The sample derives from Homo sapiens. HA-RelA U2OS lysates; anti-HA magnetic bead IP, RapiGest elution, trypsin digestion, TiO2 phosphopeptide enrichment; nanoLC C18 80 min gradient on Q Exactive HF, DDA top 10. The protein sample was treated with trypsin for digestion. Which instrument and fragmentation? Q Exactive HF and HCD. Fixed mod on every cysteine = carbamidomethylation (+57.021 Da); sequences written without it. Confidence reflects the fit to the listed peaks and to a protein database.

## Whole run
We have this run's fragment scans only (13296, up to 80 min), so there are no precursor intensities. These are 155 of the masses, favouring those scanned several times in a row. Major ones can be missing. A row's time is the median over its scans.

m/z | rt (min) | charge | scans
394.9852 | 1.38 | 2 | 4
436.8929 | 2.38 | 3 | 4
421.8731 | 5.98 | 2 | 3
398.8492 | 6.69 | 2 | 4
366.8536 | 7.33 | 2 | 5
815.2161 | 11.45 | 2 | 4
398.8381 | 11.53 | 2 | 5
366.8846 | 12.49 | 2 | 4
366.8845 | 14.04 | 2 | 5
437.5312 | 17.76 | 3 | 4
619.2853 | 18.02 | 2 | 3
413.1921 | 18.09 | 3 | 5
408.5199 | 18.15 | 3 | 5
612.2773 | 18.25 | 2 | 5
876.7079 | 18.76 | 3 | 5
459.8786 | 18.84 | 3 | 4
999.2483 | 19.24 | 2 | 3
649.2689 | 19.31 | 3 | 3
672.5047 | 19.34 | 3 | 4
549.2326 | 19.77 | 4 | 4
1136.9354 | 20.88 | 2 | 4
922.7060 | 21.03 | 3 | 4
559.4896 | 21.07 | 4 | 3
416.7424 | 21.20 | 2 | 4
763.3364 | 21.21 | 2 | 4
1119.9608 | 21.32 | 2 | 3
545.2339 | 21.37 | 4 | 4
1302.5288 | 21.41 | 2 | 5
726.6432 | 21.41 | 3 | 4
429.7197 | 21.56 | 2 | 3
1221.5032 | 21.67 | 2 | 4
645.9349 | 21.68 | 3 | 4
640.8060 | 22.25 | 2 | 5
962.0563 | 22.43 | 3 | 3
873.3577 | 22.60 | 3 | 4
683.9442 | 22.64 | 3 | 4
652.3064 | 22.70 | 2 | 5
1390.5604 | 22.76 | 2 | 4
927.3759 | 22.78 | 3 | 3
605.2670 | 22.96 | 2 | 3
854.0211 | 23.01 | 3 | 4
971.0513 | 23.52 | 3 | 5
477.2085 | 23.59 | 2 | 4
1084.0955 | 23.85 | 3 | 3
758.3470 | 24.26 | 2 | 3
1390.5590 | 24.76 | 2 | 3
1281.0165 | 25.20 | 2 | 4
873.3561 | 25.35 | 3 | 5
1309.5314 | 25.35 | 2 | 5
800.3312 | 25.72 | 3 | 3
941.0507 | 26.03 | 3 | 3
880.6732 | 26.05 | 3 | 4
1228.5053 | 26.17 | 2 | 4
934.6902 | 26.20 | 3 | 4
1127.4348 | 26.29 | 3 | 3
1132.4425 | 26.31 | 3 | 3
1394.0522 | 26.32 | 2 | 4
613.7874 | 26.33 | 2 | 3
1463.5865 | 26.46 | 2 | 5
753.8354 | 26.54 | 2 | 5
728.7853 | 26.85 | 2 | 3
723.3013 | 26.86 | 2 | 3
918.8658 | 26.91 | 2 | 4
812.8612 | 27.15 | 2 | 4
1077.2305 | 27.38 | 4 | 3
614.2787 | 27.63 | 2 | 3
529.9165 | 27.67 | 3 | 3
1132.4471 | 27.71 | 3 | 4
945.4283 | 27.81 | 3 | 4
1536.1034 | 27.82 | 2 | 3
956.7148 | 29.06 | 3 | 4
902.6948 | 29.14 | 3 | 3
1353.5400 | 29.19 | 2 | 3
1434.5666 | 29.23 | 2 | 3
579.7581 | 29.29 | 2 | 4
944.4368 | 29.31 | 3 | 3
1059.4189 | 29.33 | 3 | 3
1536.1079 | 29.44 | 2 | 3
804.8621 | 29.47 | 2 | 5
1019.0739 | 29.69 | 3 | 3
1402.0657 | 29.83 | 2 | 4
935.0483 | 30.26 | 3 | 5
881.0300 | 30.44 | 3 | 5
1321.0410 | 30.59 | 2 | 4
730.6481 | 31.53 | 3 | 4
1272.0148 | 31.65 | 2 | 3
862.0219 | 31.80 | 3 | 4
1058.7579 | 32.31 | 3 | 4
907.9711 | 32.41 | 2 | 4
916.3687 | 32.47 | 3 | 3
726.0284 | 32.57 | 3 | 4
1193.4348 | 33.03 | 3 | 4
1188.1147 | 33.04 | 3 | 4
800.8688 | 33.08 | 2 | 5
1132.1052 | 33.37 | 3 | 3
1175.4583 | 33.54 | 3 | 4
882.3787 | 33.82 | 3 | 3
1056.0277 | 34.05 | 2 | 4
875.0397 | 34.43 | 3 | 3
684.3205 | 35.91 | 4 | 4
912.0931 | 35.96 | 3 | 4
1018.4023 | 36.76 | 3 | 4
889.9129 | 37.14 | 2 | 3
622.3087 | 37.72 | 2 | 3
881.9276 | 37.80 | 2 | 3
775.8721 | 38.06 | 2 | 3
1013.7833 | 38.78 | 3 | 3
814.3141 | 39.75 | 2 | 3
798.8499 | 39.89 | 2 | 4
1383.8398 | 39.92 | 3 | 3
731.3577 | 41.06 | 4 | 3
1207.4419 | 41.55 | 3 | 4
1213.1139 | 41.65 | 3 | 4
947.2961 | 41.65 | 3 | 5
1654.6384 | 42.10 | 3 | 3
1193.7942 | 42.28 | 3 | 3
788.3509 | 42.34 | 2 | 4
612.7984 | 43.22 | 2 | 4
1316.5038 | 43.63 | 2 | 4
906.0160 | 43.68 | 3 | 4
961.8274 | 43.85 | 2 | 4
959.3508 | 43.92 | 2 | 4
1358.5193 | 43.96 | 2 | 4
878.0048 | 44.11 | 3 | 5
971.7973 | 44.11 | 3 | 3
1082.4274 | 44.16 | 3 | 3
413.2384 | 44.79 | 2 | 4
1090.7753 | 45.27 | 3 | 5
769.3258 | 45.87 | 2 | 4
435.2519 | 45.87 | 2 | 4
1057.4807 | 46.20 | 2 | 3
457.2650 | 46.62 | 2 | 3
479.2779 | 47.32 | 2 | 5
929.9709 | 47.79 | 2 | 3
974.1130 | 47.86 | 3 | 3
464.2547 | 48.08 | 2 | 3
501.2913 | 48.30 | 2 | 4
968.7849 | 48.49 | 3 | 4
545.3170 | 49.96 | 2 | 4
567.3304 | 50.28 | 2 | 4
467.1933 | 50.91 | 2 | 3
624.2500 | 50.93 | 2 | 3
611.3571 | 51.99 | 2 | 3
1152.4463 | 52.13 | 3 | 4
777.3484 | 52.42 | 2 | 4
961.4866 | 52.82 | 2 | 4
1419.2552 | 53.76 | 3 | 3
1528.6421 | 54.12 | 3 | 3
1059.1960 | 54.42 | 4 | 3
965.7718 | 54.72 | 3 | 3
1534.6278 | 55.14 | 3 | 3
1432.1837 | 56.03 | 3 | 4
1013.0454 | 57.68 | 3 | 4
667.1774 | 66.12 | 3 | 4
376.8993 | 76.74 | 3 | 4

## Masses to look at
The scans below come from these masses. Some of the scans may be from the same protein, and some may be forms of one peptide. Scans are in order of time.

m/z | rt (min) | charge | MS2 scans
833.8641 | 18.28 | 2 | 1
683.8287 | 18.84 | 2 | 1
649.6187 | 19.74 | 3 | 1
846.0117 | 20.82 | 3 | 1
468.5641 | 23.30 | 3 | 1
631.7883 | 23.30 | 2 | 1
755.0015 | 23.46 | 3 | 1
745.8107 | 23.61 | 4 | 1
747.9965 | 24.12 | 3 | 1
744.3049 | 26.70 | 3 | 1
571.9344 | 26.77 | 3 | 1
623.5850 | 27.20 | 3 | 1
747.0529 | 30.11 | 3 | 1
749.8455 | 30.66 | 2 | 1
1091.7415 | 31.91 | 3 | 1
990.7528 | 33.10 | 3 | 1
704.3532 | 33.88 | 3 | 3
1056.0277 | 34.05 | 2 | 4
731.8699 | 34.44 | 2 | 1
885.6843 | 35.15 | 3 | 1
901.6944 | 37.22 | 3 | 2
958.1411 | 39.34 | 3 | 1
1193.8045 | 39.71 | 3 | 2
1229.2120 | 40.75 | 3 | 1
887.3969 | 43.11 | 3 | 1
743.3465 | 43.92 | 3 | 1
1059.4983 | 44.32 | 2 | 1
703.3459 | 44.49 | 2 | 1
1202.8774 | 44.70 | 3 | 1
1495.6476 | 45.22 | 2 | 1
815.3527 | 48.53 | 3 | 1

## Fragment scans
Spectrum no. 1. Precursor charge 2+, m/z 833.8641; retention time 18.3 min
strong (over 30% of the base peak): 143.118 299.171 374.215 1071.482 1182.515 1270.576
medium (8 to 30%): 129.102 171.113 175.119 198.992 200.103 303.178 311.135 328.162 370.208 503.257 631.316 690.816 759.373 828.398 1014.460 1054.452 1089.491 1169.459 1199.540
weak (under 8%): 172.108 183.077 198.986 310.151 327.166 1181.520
What each peak is: y_1 +R (175.119) | y_2 +Q (303.178) | y_3 +A (374.215) | y_4 +E (503.257) | y_5 +Q (631.316) | y_6 +Q (759.373) | y_10 (1169.459) | b_2 +AV (171.113) | b_3 +Q (299.171) | b_4 +A (370.208) | y_7-H3PO4 (828.398) | y_9-H3PO4 (1014.460) | y_10-H3PO4 (1071.482) | y_11-H3PO4 (1199.540) | y_12-H3PO4 (1270.576) | a_2 (143.118) | internal QA-CO (172.108) | internal QA (200.103) | internal QAQ (328.162)
Proposed peptide: AVQAQGGES[Phospho]QQEAQR (99%)

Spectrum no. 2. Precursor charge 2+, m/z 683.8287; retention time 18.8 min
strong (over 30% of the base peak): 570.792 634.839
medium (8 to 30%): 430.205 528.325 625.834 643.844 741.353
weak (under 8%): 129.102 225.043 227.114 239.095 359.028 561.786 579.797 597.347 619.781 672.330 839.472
What each peak is: y_4 (528.325) | b_4 (430.205) | b_6 +LE (672.330) | y_1-H2O (129.102) | y_5-H3PO4 (597.347) | y_7-H3PO4 (839.472) | b_2-NH3 (227.114) | b_7-H3PO4 (741.353) | b_10-H3PO4^2 (561.786) | p-H3PO4^2 (634.839)
Proposed peptide: SRADLES[Phospho]PQRK (90%)

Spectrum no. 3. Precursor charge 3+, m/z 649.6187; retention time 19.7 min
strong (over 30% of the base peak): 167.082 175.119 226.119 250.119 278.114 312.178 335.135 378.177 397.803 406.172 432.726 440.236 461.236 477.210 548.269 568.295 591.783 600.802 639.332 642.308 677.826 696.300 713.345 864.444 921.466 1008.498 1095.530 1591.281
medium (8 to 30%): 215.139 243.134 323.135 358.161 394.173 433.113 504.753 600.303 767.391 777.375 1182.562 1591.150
What each peak is: y_1 +R (175.119) | y_2 +H (312.178) | y_3 +Q (440.236) | y_4 +Q (568.295) | y_5 +A (639.332) | y_6 +Q (767.391) | y_7 +P (864.444) | y_7^2 (432.726) | y_8 +G (921.466) | y_8^2 (461.236) | y_9 +S (1008.498) | y_9^2 (504.753) | y_10 +S (1095.530) | y_10^2 (548.269) | y_11 +S (1182.562) | y_11^2 (591.783) | y_12^2 +T (642.308) | y_13^2 +A (677.826) | y_14^2 +A (713.345) | y_16^2 +GA (777.375) | b_4-H2O (433.113) | internal PQ (226.119)
Proposed peptide: ES[Phospho]PGAAATSSSGPQAQQHR (99%)

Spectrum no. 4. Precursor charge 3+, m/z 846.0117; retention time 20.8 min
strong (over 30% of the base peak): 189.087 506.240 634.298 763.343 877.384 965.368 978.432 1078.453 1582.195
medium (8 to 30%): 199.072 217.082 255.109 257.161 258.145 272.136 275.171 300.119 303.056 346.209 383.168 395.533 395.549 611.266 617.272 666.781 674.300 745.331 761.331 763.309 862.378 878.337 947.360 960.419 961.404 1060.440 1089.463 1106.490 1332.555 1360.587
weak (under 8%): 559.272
What each peak is: y_2 +QK (275.171) | y_3 +A (346.209) | y_4 +C (506.240) | y_5 +Q (634.298) | y_6 +E (763.343) | y_7 +N (877.384) | y_8 +T (978.432) | y_9 +Q (1106.490) | b_2 +DT (217.082) | b_7 (763.309) | b_8 +D (878.337) | b_9 +S (965.368) | b_10 +L (1078.453) | y_2-H2O (257.161) | y_2-NH3 (258.145) | y_5-NH3 (617.272) | y_6-H2O (745.331) | y_8-H2O (960.419) | y_8-NH3 (961.404) | y_9-NH3 (1089.463) | y_12-H3PO4 (1360.587) | b_2-H2O (199.072) | b_3-H2O (300.119) | b_9-H2O (947.360) | b_10-H2O (1060.440) | b_13-H3PO4 (1332.555) | b_13-H3PO4^2 (666.781) | a_2 (189.087)
Proposed peptide: DTTSDKDDSLGS[Phospho]QQTNEQCAQK (98%)

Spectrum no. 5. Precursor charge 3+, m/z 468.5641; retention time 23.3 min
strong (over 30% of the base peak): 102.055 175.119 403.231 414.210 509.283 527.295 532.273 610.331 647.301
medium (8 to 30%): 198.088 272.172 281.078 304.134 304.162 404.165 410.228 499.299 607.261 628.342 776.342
What each peak is: y_1 +R (175.119) | y_2 +E (304.162) | y_3 +V (403.231) | y_4 +E (532.273) | y_5 +D (647.301) | y_6 +E (776.342) | b_4 (414.210) | b_5 +L (527.295) | b_6 +T (628.342) | b_5-H2O (509.283) | b_6-H2O (610.331) | a_5 (499.299) | imm E (102.055)
Proposed peptide: RAGELTEDEVER (99%)

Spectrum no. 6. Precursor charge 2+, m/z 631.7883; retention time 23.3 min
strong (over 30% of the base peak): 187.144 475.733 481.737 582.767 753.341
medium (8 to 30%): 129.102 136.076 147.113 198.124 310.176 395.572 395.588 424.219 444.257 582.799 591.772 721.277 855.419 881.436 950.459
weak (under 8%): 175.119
What each peak is: y_1 +K (147.113) | y_2 +Y (310.176) | y_3 +N (424.219) | y_6 +DDV (753.341) | y_7 +K (881.436) | y_1-H2O (129.102) | y_8-H3PO4 (950.459) | y_8-H3PO4^2 (475.733) | b_8-H3PO4 (855.419) | a_2 (187.144) | p-H3PO4^2 (582.799) | imm Y (136.076)
Proposed peptide: TLS[Phospho]KDDVNYK (95%)

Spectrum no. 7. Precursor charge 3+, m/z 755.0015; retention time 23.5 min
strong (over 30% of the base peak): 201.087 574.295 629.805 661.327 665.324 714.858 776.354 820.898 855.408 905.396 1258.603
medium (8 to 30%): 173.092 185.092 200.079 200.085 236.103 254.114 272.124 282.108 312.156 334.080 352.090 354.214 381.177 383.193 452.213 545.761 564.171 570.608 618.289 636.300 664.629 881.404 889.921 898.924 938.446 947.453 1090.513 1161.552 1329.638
What each peak is: y_6 (574.295) | y_7 +S (661.327) | y_8 +D (776.354) | y_9 +E (905.396) | y_11 +GK (1090.513) | y_11^2 (545.761) | y_12 +A (1161.552) | y_13 +P (1258.603) | y_13^2 (629.805) | y_14 +A (1329.638) | y_14^2 (665.324) | y_15^2 +V (714.858) | y_17^2 +PD (820.898) | y_20^3 +PSS[Phospho] (664.629) | b_2 +AE (201.087) | b_3 +A (272.124) | y_18-H3PO4^2 (855.408) | y_19-H3PO4^2 (898.924) | y_20-H3PO4^2 (947.453) | b_3-H2O (254.114) | a_2 (173.092) | internal PS (185.092) | internal PDV (312.156) | internal PSS[Phospho]-H2O (334.080) | internal PSS[Phospho] (352.090) | internal PAGK (354.214) | internal PDVA (383.193) | internal PSS[Phospho]PD (564.171)
Proposed peptide: AEAPSS[Phospho]PDVAPAGKEDSPSASGR (98%)

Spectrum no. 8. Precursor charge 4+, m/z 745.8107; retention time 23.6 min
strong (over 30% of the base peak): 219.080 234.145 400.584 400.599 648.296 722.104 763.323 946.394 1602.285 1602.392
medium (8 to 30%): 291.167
What each peak is: y_2 +SK (234.145) | y_3 +G (291.167) | y_6 +DNQ (648.296) | y_7 +D (763.323) | b_2 +M[Oxidation]A (219.080)
Proposed peptide: M[Oxidation]ATLTSGGEKPNKDLESCS[Phospho]DDDNQGSK (25%) or M[Oxidation]ATLTSGGEKPNKDLES[Phospho]CSDDDNQGSK (20%) or M[Oxidation]ATLTS[Phospho]GGEKPNKDLESCSDDDNQGSK (5%)

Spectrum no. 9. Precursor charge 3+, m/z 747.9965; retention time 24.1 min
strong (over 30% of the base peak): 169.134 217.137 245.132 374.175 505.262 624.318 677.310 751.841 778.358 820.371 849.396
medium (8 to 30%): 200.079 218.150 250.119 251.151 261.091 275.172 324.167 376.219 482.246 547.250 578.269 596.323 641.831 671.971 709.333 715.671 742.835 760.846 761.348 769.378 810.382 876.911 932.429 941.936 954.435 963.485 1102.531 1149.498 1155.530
What each peak is: y_2 +AK (218.150) | y_3 +G (275.172) | y_4 +T (376.219) | y_5 +E (505.262) | y_7 +GD (677.310) | y_8 +T (778.358) | y_9 +A (849.396) | b_2 +LM (245.132) | b_3 +E (374.175) | b_5 +LH (624.318) | b_7 +GE (810.382) | b_9 +GS (954.435) | y_17-H3PO4^2 (760.846) | b_17-H3PO4^2 (820.371) | a_2 (217.137) | a_5 (596.323) | internal LH (251.151) | internal ME (261.091) | y_17-H3PO4^2 M+1 (761.348)
Proposed peptide: LMELHGEGSSS[Phospho]GKATGDETGAK (50%) or LMELHGEGSS[Phospho]SGKATGDETGAK (40%) or LMELHGEGS[Phospho]SSGKATGDETGAK (5%)

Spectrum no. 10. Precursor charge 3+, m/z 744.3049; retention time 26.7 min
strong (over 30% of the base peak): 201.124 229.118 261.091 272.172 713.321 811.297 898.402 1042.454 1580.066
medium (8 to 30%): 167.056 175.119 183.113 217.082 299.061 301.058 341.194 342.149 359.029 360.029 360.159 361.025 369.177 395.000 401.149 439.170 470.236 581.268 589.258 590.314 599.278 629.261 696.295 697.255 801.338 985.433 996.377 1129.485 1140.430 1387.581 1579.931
What each peak is: y_1 +R (175.119) | y_2 +P (272.172) | y_3 +S[Phospho] (439.170) | y_5 +EE (697.255) | y_6 +N (811.297) | y_8 +GQ (996.377) | y_10 +GS (1140.430) | b_2 +EV (229.118) | b_3 +M (360.159) | y_3-H3PO4 (341.194) | y_4-H3PO4 (470.236) | y_5-H3PO4 (599.278) | y_6-H3PO4 (713.321) | y_8-H3PO4 (898.402) | y_9-H3PO4 (985.433) | y_10-H3PO4 (1042.454) | y_11-H3PO4 (1129.485) | y_14-H3PO4 (1387.581) | b_3-H2O (342.149) | b_6-H2O (629.261) | a_2 (201.124) | internal ES (217.082) | internal ME (261.091)
Proposed peptide: EVMESAVGNSSGSGQNEES[Phospho]PR (99%)

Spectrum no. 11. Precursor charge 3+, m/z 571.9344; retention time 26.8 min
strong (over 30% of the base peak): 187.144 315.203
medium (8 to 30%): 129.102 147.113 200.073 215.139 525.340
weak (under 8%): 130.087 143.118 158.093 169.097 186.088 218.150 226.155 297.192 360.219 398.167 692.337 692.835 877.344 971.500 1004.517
What each peak is: y_1 +K (147.113) | y_2 +A (218.150) | y_3 +P (315.203) | y_5 +PL (525.340) | y_6 +S[Phospho] (692.337) | y_9 +PKS (1004.517) | b_2 +TL (215.139) | y_1-H2O (129.102) | y_1-NH3 (130.087) | y_3-H2O (297.192) | a_2 (187.144) | internal NA-CO (158.093) | internal PA (169.097) | internal NA (186.088) | internal PK (226.155)
Proposed peptide: TLNAET[Phospho]PKSS[Phospho]PLPAK (75%) or TLNAETPKS[Phospho]S[Phospho]PLPAK (10%) or TLNAET[Phospho]PKS[Phospho]SPLPAK (5%) or T[Phospho]LNAETPKSS[Phospho]PLPAK (5%)

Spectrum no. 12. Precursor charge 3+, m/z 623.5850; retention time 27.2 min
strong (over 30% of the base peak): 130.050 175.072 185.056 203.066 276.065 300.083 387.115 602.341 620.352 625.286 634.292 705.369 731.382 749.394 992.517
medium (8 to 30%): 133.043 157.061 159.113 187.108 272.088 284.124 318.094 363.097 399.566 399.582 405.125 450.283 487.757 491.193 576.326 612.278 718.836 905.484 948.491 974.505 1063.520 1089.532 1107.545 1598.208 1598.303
What each peak is: y_3 +FRK (450.283) | b_2 +DS (203.066) | b_3 +D (318.094) | b_4 +S (405.125) | y_5-H3PO4 (620.352) | y_6-H3PO4 (749.394) | y_8-H3PO4 (905.484) | y_9-H3PO4 (992.517) | y_10-H3PO4 (1107.545) | y_11-H3PO4^2 (634.292) | b_2-H2O (185.056) | b_3-H2O (300.083) | b_4-H2O (387.115) | a_2 (175.072) | internal SV-CO (159.113) | internal SV (187.108) | internal CD (276.065) | internal CDS (363.097) | imm C(cam) (133.043)
Proposed peptide: DSDSVCDSGVETS[Phospho]FRK (85%) or DSDSVCDSGVET[Phospho]SFRK (15%)

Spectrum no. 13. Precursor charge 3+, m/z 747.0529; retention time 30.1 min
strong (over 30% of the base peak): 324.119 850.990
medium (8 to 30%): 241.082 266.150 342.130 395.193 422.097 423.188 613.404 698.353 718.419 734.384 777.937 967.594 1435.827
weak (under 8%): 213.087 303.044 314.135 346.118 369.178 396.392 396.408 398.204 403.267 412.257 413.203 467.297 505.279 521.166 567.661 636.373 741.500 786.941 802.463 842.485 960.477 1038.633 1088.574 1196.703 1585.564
What each peak is: y_4 (403.267) | y_6 +PL (613.404) | y_7 +K (741.500) | y_9 +PE (967.594) | y_10 +A (1038.633) | y_12 +SA (1196.703) | y_15 +PAA (1435.827) | y_15^2 (718.419) | y_17^2 +PA (802.463) | y_18^2 +P (850.990) | b_2-H3PO4 (241.082) | b_3-H3PO4 (342.130) | b_3-H2O (422.097) | b_4-H2O (521.166) | internal PPA (266.150) | internal AAPE (369.178) | internal PAASA (398.204) | internal PLAGK (467.297) | internal PPAPAA (505.279) | internal PEKPLA (636.373)
Proposed peptide: [Acetyl]-S[Phospho]ETVPPAPAASAAPEKPLAGKK (98%)

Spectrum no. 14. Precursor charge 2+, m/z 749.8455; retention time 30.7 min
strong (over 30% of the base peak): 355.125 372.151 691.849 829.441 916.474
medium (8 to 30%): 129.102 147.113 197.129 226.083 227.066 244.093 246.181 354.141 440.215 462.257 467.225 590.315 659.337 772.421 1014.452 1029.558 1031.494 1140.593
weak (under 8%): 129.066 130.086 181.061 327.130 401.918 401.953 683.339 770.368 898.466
What each peak is: y_1 +K (147.113) | y_2 +V (246.181) | y_4 +SE (462.257) | y_5 +Q (590.315) | y_9 (1014.452) | b_2 +QD (244.093) | b_3 +Q (372.151) | y_1-H2O (129.102) | y_1-NH3 (130.086) | y_6-H3PO4 (659.337) | y_7-H3PO4 (772.421) | y_8-H3PO4 (829.441) | y_9-H3PO4 (916.474) | y_10-H3PO4 (1029.558) | b_2-H2O (226.083) | b_2-NH3 (227.066) | b_3-H2O (354.141) | b_3-NH3 (355.125) | b_4-H2O (467.225)
Proposed peptide: QDQISGLS[Phospho]QSEVK (99%)

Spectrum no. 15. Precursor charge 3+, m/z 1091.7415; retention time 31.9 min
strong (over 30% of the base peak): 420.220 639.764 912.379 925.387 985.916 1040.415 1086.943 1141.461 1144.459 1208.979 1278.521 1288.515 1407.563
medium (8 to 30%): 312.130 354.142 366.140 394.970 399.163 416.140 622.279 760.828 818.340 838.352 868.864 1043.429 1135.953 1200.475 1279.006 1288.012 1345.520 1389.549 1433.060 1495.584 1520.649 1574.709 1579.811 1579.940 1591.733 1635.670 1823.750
What each peak is: y_4 (420.220) | y_6 +SD (622.279) | y_8 +SE (838.352) | y_9 +S (925.387) | y_10 +D (1040.415) | y_11 +T (1141.461) | y_12 +H (1278.521) | y_12^2 (639.764) | y_13 +E (1407.563) | y_14 +L (1520.649) | y_14^2 (760.828) | y_15 +D (1635.670) | y_15^2 (818.340) | y_16^2 +T (868.864) | y_17 +S (1823.750) | y_17^2 (912.379) | y_18^2 +F (985.916) | y_19^2 +D (1043.429) | y_20^2 +S (1086.943) | y_21^2 +D (1144.459) | y_22^2 +E (1208.979) | y_24^2 +GT (1288.012) | y_25^2 +D (1345.520) | y_13-H2O (1389.549) | y_21-NH3^2 (1135.953) | y_22-NH3^2 (1200.475) | y_24-H2O^2 (1279.006) | y_29-H3PO4^2 (1495.584) | b_4-H3PO4 (312.130) | b_5-H3PO4 (399.163) | internal HTD (354.142) | y_24^2 M+1 (1288.515)
Proposed peptide: NAGS[Phospho]SSDGTEDSDFSTDLEHTDSSESDGTSR (70%) or NAGSS[Phospho]SDGTEDSDFSTDLEHTDSSESDGTSR (20%) or NAGSSS[Phospho]DGTEDSDFSTDLEHTDSSESDGTSR (10%)

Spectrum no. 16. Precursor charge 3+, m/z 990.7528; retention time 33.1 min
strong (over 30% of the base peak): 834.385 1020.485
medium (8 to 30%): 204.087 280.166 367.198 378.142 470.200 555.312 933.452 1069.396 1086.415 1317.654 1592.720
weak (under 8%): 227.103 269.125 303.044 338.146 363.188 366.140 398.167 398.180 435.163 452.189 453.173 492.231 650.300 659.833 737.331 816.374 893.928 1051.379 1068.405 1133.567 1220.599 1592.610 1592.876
What each peak is: y_3 +SEK (363.188) | y_4 +E (492.231) | y_6 +SA (650.300) | y_7 +S (737.331) | y_8 +P (834.385) | y_9 +V (933.452) | y_10 +S (1020.485) | y_11 +L (1133.567) | y_12 +S (1220.599) | y_13 +P (1317.654) | y_18^2 (893.928) | b_3 +S[Phospho]PI (378.142) | y_8-H2O (816.374) | b_3-H3PO4 (280.166) | b_4-H3PO4 (367.198) | b_11-H3PO4 (1086.415) | internal PGN (269.125) | internal PGNSN (470.200)
Proposed peptide: S[Phospho]PISDNSGCDAPGNSNPSLSVPSSAESEK (80%)

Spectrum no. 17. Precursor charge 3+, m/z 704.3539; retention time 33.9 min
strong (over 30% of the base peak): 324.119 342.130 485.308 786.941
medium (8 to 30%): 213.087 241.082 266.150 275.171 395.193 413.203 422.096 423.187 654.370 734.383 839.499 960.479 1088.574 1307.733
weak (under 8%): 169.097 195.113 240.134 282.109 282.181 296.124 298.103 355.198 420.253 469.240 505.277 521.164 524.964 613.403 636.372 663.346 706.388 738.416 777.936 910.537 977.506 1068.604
Compared with scan 13, this peptide measures about 128.10 Da lighter. Moved by the same mass: that scan's y_4 to 275.171 (y_3 here), y_6 to 485.308 (y_5 here), y_7 to 613.403 (y_6 here), y_9 to 839.499 (y_8 here), y_10 to 910.537 (y_9 here).
What each peak is: y_3 +AGK (275.171) | y_5 +PL (485.308) | y_6 +K (613.403) | y_8 +PE (839.499) | y_8^2 (420.253) | y_9 +A (910.537) | y_11 +SA (1068.604) | y_14 +PAA (1307.733) | y_14^2 (654.370) | y_16^2 +PA (738.416) | y_17^2 +P (786.941) | y_17-H2O^2 (777.936) | b_2-H3PO4 (241.082) | b_3-H3PO4 (342.130) | b_3-H2O (422.096) | b_4-H2O (521.164) | internal PA (169.097) | internal PP (195.113) | internal APA (240.134) | internal PPA (266.150) | internal PLA (282.181) | internal PEK (355.198) | internal PAASAA (469.240) | internal PPAPAA (505.277) | internal PEKPLA (636.372)
Proposed peptide: [Acetyl]-S[Phospho]ETVPPAPAASAAPEKPLAGK (98%)

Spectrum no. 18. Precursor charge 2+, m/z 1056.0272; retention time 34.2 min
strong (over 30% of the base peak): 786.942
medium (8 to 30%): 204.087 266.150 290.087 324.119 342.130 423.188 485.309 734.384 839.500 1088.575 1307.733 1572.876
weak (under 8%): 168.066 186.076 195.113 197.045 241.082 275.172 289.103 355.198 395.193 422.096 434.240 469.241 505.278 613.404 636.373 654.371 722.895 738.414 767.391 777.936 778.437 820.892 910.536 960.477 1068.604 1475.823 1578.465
Same neutral mass as scan 17, in a different charge state and at about the same time. The peaks in common include that scan's y_6, y_8, y_9, y_11, y_14, y_14^2, y_16^2 and y_17^2.
What each peak is: y_3 +AGK (275.172) | y_5 +PL (485.309) | y_6 +K (613.404) | y_8 +PE (839.500) | y_9 +A (910.536) | y_11 +SA (1068.604) | y_14 +PAA (1307.733) | y_14^2 (654.371) | y_16 +PA (1475.823) | y_16^2 (738.414) | y_17 +P (1572.876) | y_17^2 (786.942) | y_17-H2O^2 (777.936) | b_2-H3PO4 (241.082) | b_3-H3PO4 (342.130) | b_3-H2O (422.096) | internal PP (195.113) | internal PPA (266.150) | internal PEK (355.198) | internal PPAPA (434.240) | internal PAASAA (469.241) | internal PPAPAA (505.278) | internal PEKPLA (636.373) | y_17-H2O^2 M+1 (778.437)
Proposed peptide: [Acetyl]-S[Phospho]ETVPPAPAASAAPEKPLAGK (95%)

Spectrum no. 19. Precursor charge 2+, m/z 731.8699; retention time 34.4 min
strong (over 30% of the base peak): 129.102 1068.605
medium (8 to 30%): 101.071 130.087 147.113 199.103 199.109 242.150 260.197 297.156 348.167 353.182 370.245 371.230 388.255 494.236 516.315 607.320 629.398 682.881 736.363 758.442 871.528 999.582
What each peak is: y_1 +K (147.113) | y_2 +L (260.197) | y_3 +Q (388.255) | y_4 +Q (516.315) | y_5 +L (629.398) | y_6 +E (758.442) | y_7 +L (871.528) | y_8 +Q (999.582) | b_3 +[Gln->pyro-Glu]-QGK (297.156) | y_1-H2O (129.102) | y_1-NH3 (130.087) | y_3-H2O (370.245) | y_3-NH3 (371.230) | y_9-H3PO4 (1068.605) | b_5-H3PO4 (494.236) | b_6-H3PO4 (607.320) | b_7-H3PO4 (736.363) | p-H3PO4^2 (682.881) | internal QL (242.150) | imm Q (101.071)
Proposed peptide: [Gln->pyro-Glu]-QGKS[Phospho]QLELQQLK (99%)

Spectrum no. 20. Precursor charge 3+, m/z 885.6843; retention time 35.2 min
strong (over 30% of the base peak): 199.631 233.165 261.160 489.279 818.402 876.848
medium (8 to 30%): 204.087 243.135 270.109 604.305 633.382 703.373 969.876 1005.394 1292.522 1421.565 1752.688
What each peak is: y_4 (489.279) | y_5 +D (604.305) | y_6 +V (703.373) | y_7 +D (818.402) | y_11 (1292.522) | y_12 +E (1421.565) | b_2 +FL (261.160) | y_15-H3PO4 (1752.688) | y_15-H3PO4^2 (876.848) | y_17-H3PO4^2 (969.876) | y_18-H3PO4^2 (1005.394) | a_2 (233.165) | internal LE (243.135)
Proposed peptide: FLESAAADFS[Phospho]DEDEDDDVDGREK (90%)

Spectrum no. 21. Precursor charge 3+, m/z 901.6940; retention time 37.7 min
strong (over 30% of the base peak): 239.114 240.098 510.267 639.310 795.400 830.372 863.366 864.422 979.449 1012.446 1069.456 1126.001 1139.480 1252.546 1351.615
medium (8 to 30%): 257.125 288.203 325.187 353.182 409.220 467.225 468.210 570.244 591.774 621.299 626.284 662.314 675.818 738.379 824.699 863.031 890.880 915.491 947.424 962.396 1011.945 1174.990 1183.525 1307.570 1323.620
What each peak is: y_3 +SFR (409.220) | y_4 +T (510.267) | y_5 +E (639.310) | y_6 +V (738.379) | y_7 +G (795.400) | y_8 +S[Phospho] (962.396) | b_2 +QQ (257.125) | y_5-H2O (621.299) | y_8-H3PO4 (864.422) | y_9-H3PO4 (979.449) | y_10-H3PO4 (1139.480) | y_10-H3PO4^2 (570.244) | y_20-H3PO4^2 (1174.990) | b_2-H2O (239.114) | b_2-NH3 (240.098) | b_3-NH3 (353.182) | b_4-H2O (467.225) | b_4-NH3 (468.210) | b_10-H3PO4^2 (591.774)
Proposed peptide: QQIDELRDS[Phospho]DSVCDS[Phospho]GVETSFR (50%) or QQIDELRDSDS[Phospho]VCDS[Phospho]GVETSFR (40%)

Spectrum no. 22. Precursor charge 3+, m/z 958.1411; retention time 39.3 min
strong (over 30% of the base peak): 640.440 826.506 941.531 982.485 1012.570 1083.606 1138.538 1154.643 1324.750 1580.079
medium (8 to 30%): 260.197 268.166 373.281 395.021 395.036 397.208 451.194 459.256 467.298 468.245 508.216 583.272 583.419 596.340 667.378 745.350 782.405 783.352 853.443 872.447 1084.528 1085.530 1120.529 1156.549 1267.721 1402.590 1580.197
What each peak is: y_2 +LK (260.197) | y_3 +L (373.281) | y_5 +PL (583.419) | y_6 +G (640.440) | y_8 +GE (826.506) | y_9 +D (941.531) | y_10 +A (1012.570) | y_11 +A (1083.606) | y_12 +A (1154.643) | y_13 +L (1267.721) | y_14 +G (1324.750) | b_5 (467.298) | b_6 +E (596.340) | b_7 +A (667.378) | b_8 +D (782.405) | b_9 +A (853.443) | b_10 +E (982.485) | b_12-H3PO4 (1138.538) | b_14-H2O (1402.590) | internal PAV (268.166) | internal PAVE (397.208) | internal PAVEA (468.245) | internal PAVEAD (583.272)
Proposed peptide: KAPAVEADAESS[Phospho]PSQGLAAADGEGPLLLK (45%) or KAPAVEADAESSPS[Phospho]QGLAAADGEGPLLLK (40%) or KAPAVEADAES[Phospho]SPSQGLAAADGEGPLLLK (15%)

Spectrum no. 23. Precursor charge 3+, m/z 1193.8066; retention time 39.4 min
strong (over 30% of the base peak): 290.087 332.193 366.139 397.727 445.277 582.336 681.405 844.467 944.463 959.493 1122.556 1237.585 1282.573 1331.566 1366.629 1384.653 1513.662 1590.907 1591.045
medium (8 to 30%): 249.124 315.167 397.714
What each peak is: y_3 +QGK (332.193) | y_4 +L (445.277) | y_5 +H (582.336) | y_6 +V (681.405) | y_7 +Y (844.467) | y_8 +D (959.493) | y_9 +Y (1122.556) | y_10 +D (1237.585) | y_11 +E (1366.629) | y_12 +M[Oxidation] (1513.662) | b_2 +FT (249.124) | y_3-NH3 (315.167)
Proposed peptide: FTSQDS[Phospho]PDGQYENSEGGWM[Oxidation]EDYDYVHLQGK isolated at M+1 (60%) or FTSQDSPDGQYENS[Phospho]EGGWM[Oxidation]EDYDYVHLQGK isolated at M+1 (20%) or FTS[Phospho]QDSPDGQYENSEGGWM[Oxidation]EDYDYVHLQGK isolated at M+1 (10%)

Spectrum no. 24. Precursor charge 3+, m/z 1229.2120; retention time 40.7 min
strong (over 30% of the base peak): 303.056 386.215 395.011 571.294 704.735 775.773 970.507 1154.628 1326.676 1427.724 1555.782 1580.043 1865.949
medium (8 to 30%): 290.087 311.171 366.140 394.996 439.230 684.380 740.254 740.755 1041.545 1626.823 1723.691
What each peak is: y_3 +PNR (386.215) | y_6 +GGA (571.294) | y_7 +L (684.380) | y_10 +SAQ (970.507) | y_11 +A (1041.545) | y_12 +L (1154.628) | y_14 +GD (1326.676) | y_15 +T (1427.724) | y_17 +GA (1555.782) | y_18 +A (1626.823) | y_21 +PAA (1865.949) | internal APAA (311.171) | internal PAAAGA (439.230)
Proposed peptide: M[Oxidation]GPPS[Phospho]PGDDEEEAAAAAGAPAAAGATGDLASAQLGGAPNR (90%)

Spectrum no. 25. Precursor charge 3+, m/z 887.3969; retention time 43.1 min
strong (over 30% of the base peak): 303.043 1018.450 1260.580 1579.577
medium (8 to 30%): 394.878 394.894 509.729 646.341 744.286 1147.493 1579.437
What each peak is: y_5 (646.341) | y_8 +PCD (1018.450) | y_8^2 (509.729) | y_9 +E (1147.493) | y_10 +L (1260.580) | internal PCDEIE (744.286)
Proposed peptide: NTSVGS[Phospho]TSTGVESILEPCDEIEQK (10%) or NTSVGSTS[Phospho]TGVESILEPCDEIEQK (10%) or NTS[Phospho]VGSTSTGVESILEPCDEIEQK (10%) or NTSVGSTSTGVES[Phospho]ILEPCDEIEQK (5%)

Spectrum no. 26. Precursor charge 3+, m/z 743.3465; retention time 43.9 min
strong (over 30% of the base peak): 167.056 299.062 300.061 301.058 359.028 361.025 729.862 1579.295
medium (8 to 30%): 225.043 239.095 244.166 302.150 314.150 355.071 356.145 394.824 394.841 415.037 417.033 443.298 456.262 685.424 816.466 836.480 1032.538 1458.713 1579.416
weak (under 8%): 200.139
What each peak is: y_2 +PK (244.166) | y_4 +AK (443.298) | y_6 +LE (685.424) | y_7 +M (816.466) | y_9 +SE (1032.538) | y_13 (1458.713) | y_13^2 (729.862) | internal PFG (302.150) | internal PEE (356.145)
Proposed peptide: STS[Phospho]PFGIPEEASEMLEAKPK (60%) or S[Phospho]TSPFGIPEEASEMLEAKPK (20%) or ST[Phospho]SPFGIPEEASEMLEAKPK (10%)

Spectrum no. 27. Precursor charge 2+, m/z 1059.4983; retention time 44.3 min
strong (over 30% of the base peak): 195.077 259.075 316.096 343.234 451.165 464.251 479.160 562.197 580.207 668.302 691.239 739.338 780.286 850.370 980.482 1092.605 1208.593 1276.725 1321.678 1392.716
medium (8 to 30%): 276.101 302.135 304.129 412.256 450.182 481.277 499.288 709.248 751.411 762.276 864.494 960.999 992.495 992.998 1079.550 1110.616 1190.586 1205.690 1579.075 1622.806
What each peak is: y_3 +PVK (343.234) | y_6 +ASS[Phospho] (668.302) | y_7 +A (739.338) | y_9 +IQ (980.482) | y_10 +V (1079.550) | y_11 +E (1208.593) | y_12 +I (1321.678) | y_13 +A (1392.716) | y_15 +TE (1622.806) | b_2 +QM[Oxidation] (276.101) | y_4-H3PO4 (412.256) | y_5-H3PO4 (499.288) | y_8-NH3 (850.370) | y_11-H3PO4 (1110.616) | y_11-H2O (1190.586) | b_2-NH3 (259.075) | b_3-NH3 (316.096) | b_4-NH3 (479.160) | b_5-NH3 (580.207) | b_6-NH3 (709.248) | b_7-NH3 (780.286) | internal TEA (302.135)
Proposed peptide: QM[Oxidation]GYTEAIEVIQAASS[Phospho]PVK (95%)

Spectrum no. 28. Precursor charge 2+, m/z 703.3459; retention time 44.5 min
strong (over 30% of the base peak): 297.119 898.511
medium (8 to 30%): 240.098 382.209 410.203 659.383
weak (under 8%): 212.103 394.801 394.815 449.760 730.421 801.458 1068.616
What each peak is: y_6 (659.383) | y_7 +A (730.421) | y_8 +A (801.458) | y_9 +P (898.511) | y_9^2 (449.760) | y_11 +GL (1068.616) | b_2-H3PO4 (240.098) | b_3-H3PO4 (297.119) | b_4-H3PO4 (410.203)
Proposed peptide: [Acetyl]-S[Phospho]QGLPAAGSVLQR (99%)

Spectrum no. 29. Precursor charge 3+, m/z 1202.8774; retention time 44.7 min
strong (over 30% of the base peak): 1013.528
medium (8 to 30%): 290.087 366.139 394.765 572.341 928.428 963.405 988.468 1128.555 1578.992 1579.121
What each peak is: y_6 (572.341) | y_10 (1013.528) | y_11 +D (1128.555) | b_9 (928.428)
Proposed peptide: EVDPSTGELQSLQMPESEGPS[Phospho]SLDPSQEGPTGLK (15%) or EVDPSTGELQSLQMPESEGPSS[Phospho]LDPSQEGPTGLK (15%) or EVDPSTGELQSLQMPES[Phospho]EGPSSLDPSQEGPTGLK (15%) or EVDPSTGELQS[Phospho]LQMPESEGPSSLDPSQEGPTGLK (10%)

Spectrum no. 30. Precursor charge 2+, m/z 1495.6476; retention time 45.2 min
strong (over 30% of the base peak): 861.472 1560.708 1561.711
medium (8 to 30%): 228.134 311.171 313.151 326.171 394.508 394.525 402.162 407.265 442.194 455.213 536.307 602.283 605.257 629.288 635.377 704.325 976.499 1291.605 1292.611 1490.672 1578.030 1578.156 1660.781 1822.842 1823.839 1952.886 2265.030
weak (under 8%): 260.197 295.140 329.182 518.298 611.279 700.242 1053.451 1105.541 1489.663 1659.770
What each peak is: y_2 +LK (260.197) | y_3 +F (407.265) | y_4 +E (536.307) | y_5 +V (635.377) | y_7 +PE (861.472) | y_8 +D (976.499) | y_9 +E (1105.541) | y_11 +GE (1291.605) | b_2 +NL (228.134) | b_3 +T (329.182) | b_6 +AND (629.288) | y_4-H2O (518.298) | y_13-H3PO4 (1489.663) | y_14-H3PO4 (1560.708) | y_15-H3PO4 (1659.770) | y_16-H3PO4 (1822.842) | b_3-H2O (311.171) | b_6-H2O (611.279) | b_10-NH3 (1053.451) | internal PSQ-H2O (295.140) | internal PSQ (313.151) | internal PEV (326.171) | internal TAND (402.162) | internal PSQE (442.194) | internal PEVE (455.213) | internal PEVEF (602.283) | internal PSQEY (605.257) | internal PSQEYV (704.325) | y_11 M+1 (1292.611) | y_13-H3PO4 M+1 (1490.672) | y_14-H3PO4 M+1 (1561.711) | y_16-H3PO4 M+1 (1823.839)
Proposed peptide: NLTANDPSQEYVAS[Phospho]EGEEDPEVEFLK (99%)

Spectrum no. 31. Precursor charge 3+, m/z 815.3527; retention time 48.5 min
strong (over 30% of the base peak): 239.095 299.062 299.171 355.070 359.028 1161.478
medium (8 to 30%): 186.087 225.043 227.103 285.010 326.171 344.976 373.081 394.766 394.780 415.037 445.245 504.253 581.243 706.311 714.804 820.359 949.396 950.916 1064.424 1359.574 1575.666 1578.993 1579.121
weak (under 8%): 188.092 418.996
What each peak is: y_4 (504.253) | y_6 +SD (706.311) | y_7 +N (820.359) | y_8 +E (949.396) | y_9 +D (1064.424) | y_10 +P (1161.478) | y_10^2 (581.243) | y_12 +PT (1359.574) | b_2 +NA (186.087) | b_3 +L (299.171) | y_13-H3PO4^2 (714.804) | y_14-H3PO4 (1575.666) | y_17-H3PO4^2 (950.916) | internal PEV (326.171)
Proposed peptide: NALFPEVFS[Phospho]PTPDENSDQNSR (95%)

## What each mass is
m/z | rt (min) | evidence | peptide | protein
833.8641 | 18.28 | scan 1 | AVQAQGGES[Phospho]QQEAQR | NUMA1
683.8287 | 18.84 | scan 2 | SRADLES[Phospho]PQRK | KLF13
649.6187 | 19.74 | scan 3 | ES[Phospho]PGAAATSSSGPQAQQHR | MEPCE
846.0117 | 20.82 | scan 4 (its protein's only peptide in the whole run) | DTTSDKDDSLGS[Phospho]QQTNEQCAQK | SP100 (rests on one peptide)
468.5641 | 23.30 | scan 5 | RAGELTEDEVER | RPS18
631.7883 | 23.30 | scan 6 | TLS[Phospho]KDDVNYK | PTDSS1
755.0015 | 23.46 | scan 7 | AEAPSS[Phospho]PDVAPAGKEDSPSASGR | PHRF1
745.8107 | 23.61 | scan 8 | M[Oxidation]ATLTSGGEKPNKDLESCS[Phospho]DDDNQGSK (only a guess) | GPATCH4, if the peptide is right
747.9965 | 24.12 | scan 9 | LMELHGEGSSS[Phospho]GKATGDETGAK (site uncertain) | RPS3A
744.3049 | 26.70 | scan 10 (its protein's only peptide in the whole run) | EVMESAVGNSSGSGQNEES[Phospho]PR | FBXO28 (rests on one peptide)
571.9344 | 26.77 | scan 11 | TLNAET[Phospho]PKSS[Phospho]PLPAK (site uncertain) | MEPCE
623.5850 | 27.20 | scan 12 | DSDSVCDSGVETS[Phospho]FRK (site uncertain) | NFKB1
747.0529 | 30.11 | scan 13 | [Acetyl]-S[Phospho]ETVPPAPAASAAPEKPLAGKK | H1-1
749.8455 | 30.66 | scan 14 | QDQISGLS[Phospho]QSEVK | SCAF11
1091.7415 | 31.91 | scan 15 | NAGS[Phospho]SSDGTEDSDFSTDLEHTDSSESDGTSR (site uncertain) | KAT7
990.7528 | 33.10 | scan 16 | S[Phospho]PISDNSGCDAPGNSNPSLSVPSSAESEK (uncertain) | SCAF11, if the peptide is right
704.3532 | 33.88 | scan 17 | [Acetyl]-S[Phospho]ETVPPAPAASAAPEKPLAGK | H1-1
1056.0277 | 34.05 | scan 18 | [Acetyl]-S[Phospho]ETVPPAPAASAAPEKPLAGK | H1-1
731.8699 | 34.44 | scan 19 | [Gln->pyro-Glu]-QGKS[Phospho]QLELQQLK | BCAR1
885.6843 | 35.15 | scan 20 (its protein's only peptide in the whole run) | FLESAAADFS[Phospho]DEDEDDDVDGREK | STRN (rests on one peptide)
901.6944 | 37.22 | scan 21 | QQIDELRDS[Phospho]DSVCDS[Phospho]GVETSFR (site uncertain) | NFKB1
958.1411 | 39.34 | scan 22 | KAPAVEADAESS[Phospho]PSQGLAAADGEGPLLLK (site uncertain) | DCAF12L1
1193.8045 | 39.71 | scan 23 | FTSQDS[Phospho]PDGQYENSEGGWM[Oxidation]EDYDYVHLQGK isolated at M+1 (site uncertain) | BCAR1
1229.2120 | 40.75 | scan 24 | M[Oxidation]GPPS[Phospho]PGDDEEEAAAAAGAPAAAGATGDLASAQLGGAPNR | a variant or close relative of SP3
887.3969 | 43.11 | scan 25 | NTSVGS[Phospho]TSTGVESILEPCDEIEQK (only a guess) | EEIG2, if the peptide is right
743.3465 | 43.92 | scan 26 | STS[Phospho]PFGIPEEASEMLEAKPK (site uncertain) | GPRASP2
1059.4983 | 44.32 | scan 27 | QM[Oxidation]GYTEAIEVIQAASS[Phospho]PVK | NFKB1
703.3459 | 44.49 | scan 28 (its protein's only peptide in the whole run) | [Acetyl]-S[Phospho]QGLPAAGSVLQR | BATF3 (rests on one peptide)
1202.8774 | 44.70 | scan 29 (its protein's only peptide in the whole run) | EVDPSTGELQSLQMPESEGPS[Phospho]SLDPSQEGPTGLK (only a guess) | SQSTM1, if the peptide is right (rests on one peptide)
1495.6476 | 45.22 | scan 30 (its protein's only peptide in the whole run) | NLTANDPSQEYVAS[Phospho]EGEEDPEVEFLK | CIR1 (rests on one peptide)
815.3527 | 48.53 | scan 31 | NALFPEVFS[Phospho]PTPDENSDQNSR | MISP

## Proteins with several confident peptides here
- Scans 3 and 11: 2 peptides of 7SK snRNA methylphosphate capping enzyme (MEPCE, Q7L2J0). These scans cover residues 68-86 and 208-222 of its 689 residues.
- Scans 12, 21 and 27: 3 peptides of Nuclear factor NF-kappa-B p105 subunit (NFKB1, P19838). These scans cover residues 878-896 and 913-935 of its 968 residues.
- Scans 13, 17 and 18: 2 peptides of Histone H1.1 (H1-1, Q02539). These scans cover residues 2-23 of its 215 residues.
- Scans 19 and 23: 2 peptides of Breast cancer anti-estrogen resistance protein 1 (BCAR1, P56945). These scans cover residues 643-672 and 691-702 of its 870 residues.